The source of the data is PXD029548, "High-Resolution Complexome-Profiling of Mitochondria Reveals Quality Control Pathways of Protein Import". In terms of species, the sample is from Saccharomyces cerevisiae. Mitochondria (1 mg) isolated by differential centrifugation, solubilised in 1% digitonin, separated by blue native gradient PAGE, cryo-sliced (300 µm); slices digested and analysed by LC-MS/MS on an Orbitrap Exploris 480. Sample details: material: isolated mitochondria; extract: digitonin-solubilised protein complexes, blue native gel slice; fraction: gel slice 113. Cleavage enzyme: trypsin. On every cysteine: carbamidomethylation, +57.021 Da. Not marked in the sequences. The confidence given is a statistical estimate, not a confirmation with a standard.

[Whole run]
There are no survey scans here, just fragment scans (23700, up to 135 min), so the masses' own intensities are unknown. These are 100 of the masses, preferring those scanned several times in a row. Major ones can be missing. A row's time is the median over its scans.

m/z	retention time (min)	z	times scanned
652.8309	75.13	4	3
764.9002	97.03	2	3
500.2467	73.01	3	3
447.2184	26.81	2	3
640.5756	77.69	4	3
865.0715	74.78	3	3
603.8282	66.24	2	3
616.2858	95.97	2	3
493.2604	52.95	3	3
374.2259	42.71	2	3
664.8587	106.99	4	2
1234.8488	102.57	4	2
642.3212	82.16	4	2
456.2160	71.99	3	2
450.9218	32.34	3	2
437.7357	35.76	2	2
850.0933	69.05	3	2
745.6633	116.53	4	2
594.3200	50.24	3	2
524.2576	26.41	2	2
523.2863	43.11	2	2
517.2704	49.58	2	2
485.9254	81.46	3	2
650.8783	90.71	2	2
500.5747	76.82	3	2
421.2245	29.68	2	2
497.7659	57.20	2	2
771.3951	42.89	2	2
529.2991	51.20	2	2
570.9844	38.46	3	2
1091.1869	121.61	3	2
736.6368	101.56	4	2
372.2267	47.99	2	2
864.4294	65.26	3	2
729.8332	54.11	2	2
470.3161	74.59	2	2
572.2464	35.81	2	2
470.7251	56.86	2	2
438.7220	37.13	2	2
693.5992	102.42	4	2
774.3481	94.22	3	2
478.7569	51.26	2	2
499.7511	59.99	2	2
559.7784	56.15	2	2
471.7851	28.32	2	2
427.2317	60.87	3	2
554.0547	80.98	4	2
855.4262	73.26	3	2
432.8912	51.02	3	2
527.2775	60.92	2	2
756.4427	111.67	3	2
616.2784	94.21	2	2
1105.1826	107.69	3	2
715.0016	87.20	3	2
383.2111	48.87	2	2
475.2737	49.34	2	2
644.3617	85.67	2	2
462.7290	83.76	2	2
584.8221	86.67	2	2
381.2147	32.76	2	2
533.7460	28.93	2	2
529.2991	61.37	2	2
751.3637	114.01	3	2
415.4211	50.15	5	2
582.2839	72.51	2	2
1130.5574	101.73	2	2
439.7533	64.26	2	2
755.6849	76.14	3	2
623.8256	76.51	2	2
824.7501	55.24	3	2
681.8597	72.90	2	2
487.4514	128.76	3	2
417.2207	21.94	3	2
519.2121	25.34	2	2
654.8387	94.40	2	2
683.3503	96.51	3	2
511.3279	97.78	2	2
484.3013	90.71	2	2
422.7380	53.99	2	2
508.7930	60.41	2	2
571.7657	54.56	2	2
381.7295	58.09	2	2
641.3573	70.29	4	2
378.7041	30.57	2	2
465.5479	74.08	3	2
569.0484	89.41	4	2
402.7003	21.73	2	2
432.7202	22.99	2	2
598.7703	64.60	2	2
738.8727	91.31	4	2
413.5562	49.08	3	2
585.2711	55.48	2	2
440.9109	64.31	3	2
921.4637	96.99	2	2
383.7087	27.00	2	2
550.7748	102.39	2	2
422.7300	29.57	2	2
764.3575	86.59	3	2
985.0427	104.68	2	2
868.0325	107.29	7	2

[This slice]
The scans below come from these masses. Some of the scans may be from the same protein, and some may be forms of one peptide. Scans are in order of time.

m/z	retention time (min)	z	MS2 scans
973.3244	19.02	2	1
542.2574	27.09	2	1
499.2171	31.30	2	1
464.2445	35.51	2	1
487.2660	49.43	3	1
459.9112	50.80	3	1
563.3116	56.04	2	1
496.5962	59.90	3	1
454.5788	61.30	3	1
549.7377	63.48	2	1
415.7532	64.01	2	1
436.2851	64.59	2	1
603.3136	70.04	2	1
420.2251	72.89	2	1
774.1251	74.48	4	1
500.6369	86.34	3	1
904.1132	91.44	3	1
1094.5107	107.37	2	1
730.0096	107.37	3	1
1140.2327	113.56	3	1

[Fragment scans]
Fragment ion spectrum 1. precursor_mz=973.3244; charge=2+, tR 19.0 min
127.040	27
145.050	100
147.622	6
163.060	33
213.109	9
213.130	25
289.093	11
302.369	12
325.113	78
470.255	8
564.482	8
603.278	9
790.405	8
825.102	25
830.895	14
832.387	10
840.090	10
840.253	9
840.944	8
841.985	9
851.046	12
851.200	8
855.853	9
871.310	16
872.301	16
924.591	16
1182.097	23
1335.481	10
Leading candidate: not identified

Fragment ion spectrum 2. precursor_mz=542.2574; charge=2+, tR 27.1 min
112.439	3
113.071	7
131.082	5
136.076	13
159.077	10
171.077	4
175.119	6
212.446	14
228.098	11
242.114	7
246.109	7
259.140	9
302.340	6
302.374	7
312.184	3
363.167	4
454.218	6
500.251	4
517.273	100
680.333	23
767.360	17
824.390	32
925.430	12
Leading candidate: ASTGSYPGSTR
Probability correct: 99%
From: Large ribosomal subunit protein bL31m (MRPL36, P36531)
Marked peaks: 131.082 a2, 136.076 Imm-Y, 159.077 b2, 175.119 y1, 228.098 internal STG-H2O, 242.114 b3-H2O, 246.109 internal STG, 259.140 y5 2+, 454.218 y9-H2O 2+, 500.251 y5-NH3, 517.273 y5, 680.333 y6, 824.390 y8, 925.430 y9

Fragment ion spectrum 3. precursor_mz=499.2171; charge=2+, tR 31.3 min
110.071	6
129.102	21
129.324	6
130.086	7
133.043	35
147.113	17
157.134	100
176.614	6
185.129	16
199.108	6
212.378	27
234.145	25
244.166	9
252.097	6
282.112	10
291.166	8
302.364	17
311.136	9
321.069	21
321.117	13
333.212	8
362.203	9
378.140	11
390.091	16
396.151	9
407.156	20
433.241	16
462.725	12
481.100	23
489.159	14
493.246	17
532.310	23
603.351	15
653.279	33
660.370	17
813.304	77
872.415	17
Leading candidate: ALCCCVSK
Probability correct: 99%
From: Mitochondrial holo-[acyl-carrier-protein] synthase (PPT2, Q12036)
Marked peaks: 129.102 y1-H2O, 130.086 y1-NH3, 133.043 Imm-C(cam), 147.113 y1, 157.134 a2, 185.129 b2, 234.145 y2, 321.069 internal CC, 333.212 y3, 407.156 y6 2+, 481.100 internal CCC, 493.246 y4, 653.279 y5, 813.304 y6

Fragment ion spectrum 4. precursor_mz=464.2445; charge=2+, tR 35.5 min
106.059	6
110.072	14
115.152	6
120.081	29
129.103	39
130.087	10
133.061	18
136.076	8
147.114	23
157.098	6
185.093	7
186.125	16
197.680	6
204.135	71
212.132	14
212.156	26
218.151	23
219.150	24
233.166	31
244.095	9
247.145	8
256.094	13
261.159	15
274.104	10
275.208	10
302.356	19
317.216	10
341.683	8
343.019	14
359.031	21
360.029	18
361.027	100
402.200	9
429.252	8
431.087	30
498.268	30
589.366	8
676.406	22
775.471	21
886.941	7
Leading candidate: not identified

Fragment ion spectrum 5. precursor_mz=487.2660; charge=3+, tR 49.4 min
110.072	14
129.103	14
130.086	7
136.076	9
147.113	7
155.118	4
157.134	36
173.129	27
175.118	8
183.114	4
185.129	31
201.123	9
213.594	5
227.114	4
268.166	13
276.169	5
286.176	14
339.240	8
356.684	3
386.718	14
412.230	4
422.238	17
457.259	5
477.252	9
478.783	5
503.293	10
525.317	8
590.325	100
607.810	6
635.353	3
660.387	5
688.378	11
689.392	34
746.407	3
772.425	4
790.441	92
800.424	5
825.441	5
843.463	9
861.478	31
Leading candidate: SRPAIYHQFNVK
Probability correct: 99%
From: Large ribosomal subunit protein bL31m (MRPL36, P36531)
Marked peaks: 110.072 Imm-H, 129.103 y1-H2O, 130.086 y1-NH3, 136.076 Imm-Y, 147.113 y1, 227.114 b2-NH3, 412.230 b4, 477.252 b8 2+, 525.317 b5, 607.810 b10 2+, 635.353 y5, 660.387 a6, 688.378 b6, 825.441 b7

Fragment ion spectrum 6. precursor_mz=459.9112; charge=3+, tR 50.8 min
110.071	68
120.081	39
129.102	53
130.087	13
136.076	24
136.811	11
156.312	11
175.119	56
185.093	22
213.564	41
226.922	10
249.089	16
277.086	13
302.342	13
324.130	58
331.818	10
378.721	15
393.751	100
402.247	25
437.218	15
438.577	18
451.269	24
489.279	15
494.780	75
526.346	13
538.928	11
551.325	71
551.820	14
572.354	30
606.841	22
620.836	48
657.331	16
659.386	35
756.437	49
Leading candidate: M[Oxidation]ELSDGSVVIRR
Probability correct: 90%
From: Large ribosomal subunit protein bL31m (MRPL36, P36531)
Marked peaks: 175.119 y1, 249.089 a2, 277.086 b2, 393.751 y7 2+, 438.577 parent-CH4SO 3+, 451.269 y8 2+, 494.780 y9 2+, 526.346 y4-NH3, 551.325 y10 2+, 606.841 y11-H2O 2+

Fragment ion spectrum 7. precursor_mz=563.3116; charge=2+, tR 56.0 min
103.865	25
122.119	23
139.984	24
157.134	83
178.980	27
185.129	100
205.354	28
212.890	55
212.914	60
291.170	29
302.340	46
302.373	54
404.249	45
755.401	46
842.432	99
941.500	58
Leading candidate: LAVSSTYIGSK
Probability correct: 99%
From: Ubiquinone biosynthesis protein COQ9, mitochondrial (COQ9, Q05779)
Marked peaks: 157.134 a2, 185.129 b2, 291.170 y3, 404.249 y4, 755.401 y7, 842.432 y8, 941.500 y9

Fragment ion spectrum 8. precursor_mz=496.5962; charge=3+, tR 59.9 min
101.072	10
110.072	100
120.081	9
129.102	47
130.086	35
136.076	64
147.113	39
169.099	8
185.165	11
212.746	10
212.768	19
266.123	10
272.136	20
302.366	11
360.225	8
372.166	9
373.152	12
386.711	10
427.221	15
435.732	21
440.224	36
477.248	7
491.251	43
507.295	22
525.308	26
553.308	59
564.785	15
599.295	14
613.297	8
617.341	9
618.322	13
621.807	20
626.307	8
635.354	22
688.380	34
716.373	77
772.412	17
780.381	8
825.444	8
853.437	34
Compared with scan 5, this peptide measures about 27.99 Da heavier. Shared peaks include that scan's y1 and y5. Moved by the same mass, divided by the ion's charge: scan 5's b4 to 440.224, b5 to 553.308, b6 to 716.373, b7 to 853.437, b8 2+ to 491.251.
Leading candidate: [Formyl]-SRPAIYHQFNVK
Probability correct: 75%
Next best: S[Formyl]RPAIYHQFNVK (10%)
These differ only in where the modification sits.
From: Large ribosomal subunit protein bL31m (MRPL36, P36531)
Marked peaks (first sequence): 101.072 Imm-Q, 110.072 Imm-H, 120.081 Imm-F, 129.102 y1-H2O, 130.086 y1-NH3, 136.076 Imm-Y, 147.113 y1, 169.099 internal PA, 266.123 internal HQ, 272.136 b2, 360.225 y3, 386.711 y6 2+, 427.221 b7 2+, 440.224 b4, 491.251 b8 2+, 507.295 y4, 553.308 b5, 564.785 b9 2+, 613.297 b10-NH3 2+, 618.322 y5-NH3, 621.807 b10 2+, 635.354 y5, 688.380 a6, 716.373 b6, 772.412 y6, 825.444 a7, 853.437 b7

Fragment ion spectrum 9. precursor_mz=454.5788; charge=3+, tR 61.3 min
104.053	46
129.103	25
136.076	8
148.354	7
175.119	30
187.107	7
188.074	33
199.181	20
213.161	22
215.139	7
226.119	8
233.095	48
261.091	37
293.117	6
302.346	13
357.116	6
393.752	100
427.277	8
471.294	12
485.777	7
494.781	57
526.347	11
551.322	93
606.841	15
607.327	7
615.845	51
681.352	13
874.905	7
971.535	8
Against scan 6, the neutral mass is about 16.00 Da lighter. Shared peaks include scan 6's y1, y7 2+, y9 2+ and y10 2+. Moved by the same mass: that scan's b2 to 261.091.
Leading candidate: MELSDGSVVIRR
Probability correct: 90%
From: Large ribosomal subunit protein bL31m (MRPL36, P36531)
Marked peaks: 104.053 Imm-M, 175.119 y1, 187.107 internal SV, 213.161 internal VI, 233.095 a2, 261.091 b2, 393.752 y7 2+, 427.277 y3-NH3, 485.777 y9-H2O 2+, 494.781 y9 2+, 526.347 y4-NH3, 551.322 y10 2+, 606.841 y11-H2O 2+, 607.327 y11-NH3 2+, 615.845 y11 2+, 971.535 y9-NH3

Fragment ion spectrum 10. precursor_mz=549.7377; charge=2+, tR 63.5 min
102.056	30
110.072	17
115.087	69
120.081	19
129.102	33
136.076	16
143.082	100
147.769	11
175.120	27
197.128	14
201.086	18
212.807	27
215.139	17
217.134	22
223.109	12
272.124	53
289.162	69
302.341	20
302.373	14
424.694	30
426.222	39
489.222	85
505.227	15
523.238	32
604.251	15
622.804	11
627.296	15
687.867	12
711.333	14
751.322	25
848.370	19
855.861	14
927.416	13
Leading candidate: YSPFDPCGR
Probability correct: 99%
From: Mitochondrial holo-[acyl-carrier-protein] synthase (PPT2, Q12036)
Marked peaks: 120.081 Imm-F, 136.076 Imm-Y, 175.120 y1, 223.109 a2, 424.694 y7 2+, 489.222 y4, 604.251 y5, 751.322 y6, 848.370 y7

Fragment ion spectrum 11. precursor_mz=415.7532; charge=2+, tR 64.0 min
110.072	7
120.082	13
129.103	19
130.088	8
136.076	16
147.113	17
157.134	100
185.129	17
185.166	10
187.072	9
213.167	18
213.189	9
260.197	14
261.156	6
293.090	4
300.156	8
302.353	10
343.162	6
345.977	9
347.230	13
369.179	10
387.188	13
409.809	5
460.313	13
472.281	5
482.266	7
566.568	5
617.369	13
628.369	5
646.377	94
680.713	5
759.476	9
Leading candidate: ALGELSLK
Probability correct: 99%
From: Large ribosomal subunit protein uL11m (MRPL19, P53875) (or a close relative)
Marked peaks: 129.103 y1-H2O, 130.088 y1-NH3, 147.113 y1, 157.134 a2, 185.129 b2, 187.072 internal GE, 260.197 y2, 300.156 internal LGE, 347.230 y3, 387.188 internal GELS, 460.313 y4, 628.369 y6-H2O, 646.377 y6

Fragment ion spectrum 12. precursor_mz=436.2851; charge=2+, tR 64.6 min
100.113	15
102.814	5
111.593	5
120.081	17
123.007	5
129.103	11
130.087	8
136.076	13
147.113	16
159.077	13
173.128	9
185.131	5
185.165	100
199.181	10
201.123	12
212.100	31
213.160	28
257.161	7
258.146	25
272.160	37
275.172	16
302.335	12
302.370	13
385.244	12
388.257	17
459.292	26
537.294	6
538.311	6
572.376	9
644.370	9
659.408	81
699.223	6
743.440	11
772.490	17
Leading candidate: VLSLALQK
Probability correct: 99%
From: Ubiquinone biosynthesis protein COQ9, mitochondrial (COQ9, Q05779)
Marked peaks: 129.103 y1-H2O, 130.087 y1-NH3, 147.113 y1, 173.128 internal LS-CO, 185.165 a2, 201.123 internal LS, 213.160 b2, 257.161 y2-H2O, 258.146 y2-NH3, 272.160 internal SLA, 275.172 y2, 385.244 internal LSLA, 388.257 y3, 459.292 y4, 572.376 y5, 659.408 y6, 772.490 y7

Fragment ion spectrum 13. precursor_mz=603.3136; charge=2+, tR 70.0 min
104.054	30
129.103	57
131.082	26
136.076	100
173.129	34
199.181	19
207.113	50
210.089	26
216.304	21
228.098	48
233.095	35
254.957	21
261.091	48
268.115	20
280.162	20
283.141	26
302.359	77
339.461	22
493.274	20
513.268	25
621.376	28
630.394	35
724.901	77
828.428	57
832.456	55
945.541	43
Leading candidate: MELSDGSVVIR
Probability correct: 90%
From: Large ribosomal subunit protein bL31m (MRPL36, P36531)
Marked peaks: 104.054 Imm-M, 233.095 a2, 261.091 b2, 630.394 y6, 832.456 y8, 945.541 y9

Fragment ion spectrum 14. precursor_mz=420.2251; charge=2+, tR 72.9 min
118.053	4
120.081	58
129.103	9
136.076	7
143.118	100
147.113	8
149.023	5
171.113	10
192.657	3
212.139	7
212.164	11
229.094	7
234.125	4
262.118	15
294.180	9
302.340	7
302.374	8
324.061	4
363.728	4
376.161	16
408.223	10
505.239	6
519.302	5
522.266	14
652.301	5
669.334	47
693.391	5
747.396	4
Leading candidate: GLFNNFK
Probability correct: 99%
From: Protein PET100, mitochondrial (PET100, P38958)
Marked peaks: 120.081 Imm-F, 129.103 y1-H2O, 143.118 a2, 147.113 y1, 171.113 b2, 229.094 internal NN, 234.125 internal FN-CO, 262.118 internal FN, 294.180 y2, 376.161 internal FNN, 408.223 y3, 505.239 y4-NH3, 522.266 y4, 669.334 y5

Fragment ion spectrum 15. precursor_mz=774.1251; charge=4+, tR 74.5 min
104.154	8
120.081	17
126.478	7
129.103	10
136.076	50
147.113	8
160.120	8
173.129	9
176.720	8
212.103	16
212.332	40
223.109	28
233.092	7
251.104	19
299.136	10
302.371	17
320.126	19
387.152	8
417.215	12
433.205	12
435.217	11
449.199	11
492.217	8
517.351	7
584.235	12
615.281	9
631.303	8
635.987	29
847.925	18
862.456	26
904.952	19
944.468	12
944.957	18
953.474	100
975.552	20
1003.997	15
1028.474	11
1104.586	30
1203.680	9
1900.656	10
Leading candidate: YSSLFSVDSTTPNSSSETVELSEENKKK
Probability correct: 90%
From: Large ribosomal subunit protein bL31m (MRPL36, P36531)
Marked peaks: 120.081 Imm-F, 129.103 y1-H2O, 136.076 Imm-Y, 147.113 y1, 212.103 internal PN, 223.109 a2, 233.092 b2-H2O, 251.104 b2, 299.136 internal PNS, 320.126 b3-H2O, 433.205 b4-H2O, 517.351 y4, 635.987 y17 3+, 847.925 y15 2+, 862.456 y7, 904.952 y16 2+, 944.468 y17-H2O 2+, 944.957 y17-NH3 2+, 953.474 y17 2+, 975.552 y8, 1003.997 y18 2+, 1104.586 y9, 1203.680 y10

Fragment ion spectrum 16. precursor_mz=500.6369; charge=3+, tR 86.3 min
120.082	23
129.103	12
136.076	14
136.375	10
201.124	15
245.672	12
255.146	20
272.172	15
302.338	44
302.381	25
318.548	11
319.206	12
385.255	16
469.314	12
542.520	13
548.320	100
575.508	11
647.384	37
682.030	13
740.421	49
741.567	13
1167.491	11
Leading candidate: KIAGVGVDIVYLPR
Probability correct: 90%
From: Mitochondrial holo-[acyl-carrier-protein] synthase (PPT2, Q12036)
Marked peaks: 136.076 Imm-Y, 255.146 y2-NH3, 272.172 y2, 385.255 y3, 469.314 b5, 548.320 y4, 647.384 y5, 740.421 b8

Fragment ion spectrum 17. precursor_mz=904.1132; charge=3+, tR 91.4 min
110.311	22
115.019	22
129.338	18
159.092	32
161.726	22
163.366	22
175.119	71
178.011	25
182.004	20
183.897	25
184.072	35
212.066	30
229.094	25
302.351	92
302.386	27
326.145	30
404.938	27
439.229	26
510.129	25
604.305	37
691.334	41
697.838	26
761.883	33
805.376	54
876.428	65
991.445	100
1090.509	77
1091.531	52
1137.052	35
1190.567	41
Leading candidate: NNPLWNPSRDDLVVVDANSGGSLDR
Probability correct: 90%
From: Large ribosomal subunit protein bL31m (MRPL36, P36531)
Marked peaks: 159.092 Imm-W, 175.119 y1, 212.066 b2-NH3, 229.094 b2, 326.145 b3, 439.229 b4, 604.305 y6, 691.334 y7, 805.376 y8, 876.428 y9, 991.445 y10, 1090.509 y11

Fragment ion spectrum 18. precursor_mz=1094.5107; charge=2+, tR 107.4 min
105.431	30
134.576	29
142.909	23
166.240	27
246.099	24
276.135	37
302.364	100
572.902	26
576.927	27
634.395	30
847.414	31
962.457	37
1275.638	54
Leading candidate: AFGMDDYLSLLDDSEQQIK
Probability correct: 60%
From: Large ribosomal subunit protein bL31m (MRPL36, P36531), if the peptide is right
Marked peaks: 276.135 b3, 847.414 y7, 962.457 y8, 1275.638 y11

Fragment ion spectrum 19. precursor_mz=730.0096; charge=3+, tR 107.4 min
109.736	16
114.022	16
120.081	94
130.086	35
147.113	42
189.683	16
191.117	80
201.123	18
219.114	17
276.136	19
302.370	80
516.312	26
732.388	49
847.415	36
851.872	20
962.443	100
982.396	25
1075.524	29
Leading candidate: AFGMDDYLSLLDDSEQQIK
Probability correct: 90%
From: Large ribosomal subunit protein bL31m (MRPL36, P36531)
Marked peaks: 120.081 Imm-F, 130.086 y1-NH3, 147.113 y1, 191.117 a2, 201.123 internal LS, 219.114 b2, 276.136 b3, 516.312 y4, 732.388 y6, 847.415 y7, 962.443 y8, 982.396 b9-H2O, 1075.524 y9

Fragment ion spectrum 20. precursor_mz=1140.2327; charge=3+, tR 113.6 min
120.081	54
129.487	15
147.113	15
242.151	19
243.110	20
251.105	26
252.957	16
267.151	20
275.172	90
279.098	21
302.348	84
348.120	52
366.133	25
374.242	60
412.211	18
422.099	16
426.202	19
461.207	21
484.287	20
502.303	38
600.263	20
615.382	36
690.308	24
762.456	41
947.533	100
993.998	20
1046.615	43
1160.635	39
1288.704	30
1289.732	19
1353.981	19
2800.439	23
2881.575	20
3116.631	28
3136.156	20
Leading candidate: not identified

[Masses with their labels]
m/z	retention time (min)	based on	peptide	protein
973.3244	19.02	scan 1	unassigned	-
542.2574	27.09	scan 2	ASTGSYPGSTR	MRPL36
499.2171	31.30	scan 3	ALCCCVSK	PPT2
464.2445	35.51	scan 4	unassigned	-
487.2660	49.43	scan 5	SRPAIYHQFNVK	MRPL36
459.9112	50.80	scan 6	M[Oxidation]ELSDGSVVIRR	MRPL36
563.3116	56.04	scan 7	LAVSSTYIGSK	COQ9
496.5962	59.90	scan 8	[Formyl]-SRPAIYHQFNVK (site uncertain)	MRPL36
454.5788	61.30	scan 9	MELSDGSVVIRR	MRPL36
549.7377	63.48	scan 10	YSPFDPCGR	PPT2
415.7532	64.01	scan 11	ALGELSLK	MRPL19 (or a close relative)
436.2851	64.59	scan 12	VLSLALQK	COQ9
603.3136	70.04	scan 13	MELSDGSVVIR	MRPL36
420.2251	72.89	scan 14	GLFNNFK	PET100
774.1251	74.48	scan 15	YSSLFSVDSTTPNSSSETVELSEENKKK	MRPL36
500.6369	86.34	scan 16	KIAGVGVDIVYLPR	PPT2
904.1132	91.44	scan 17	NNPLWNPSRDDLVVVDANSGGSLDR	MRPL36
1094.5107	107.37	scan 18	AFGMDDYLSLLDDSEQQIK (uncertain)	MRPL36, if the peptide is right
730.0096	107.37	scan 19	AFGMDDYLSLLDDSEQQIK	MRPL36
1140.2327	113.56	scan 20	unassigned	-

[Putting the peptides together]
- Scans 2, 5, 6, 8, 9, 13, 15, 17 and 19: 7 peptides of Large ribosomal subunit protein bL31m (MRPL36, P36531). These scans cover residues 11-21, 37-60, 76-100, 105-132 and 147-165 of its 177 residues. Scan 18 may belong here too.
- Scans 3, 10 and 16: 3 peptides of Mitochondrial holo-[acyl-carrier-protein] synthase (PPT2, Q12036). These scans cover residues 11-24, 32-40 and 90-97 of its 173 residues.
- Scans 7 and 12: 2 peptides of Ubiquinone biosynthesis protein COQ9, mitochondrial (COQ9, Q05779). These scans cover residues 44-51 and 193-203 of its 260 residues.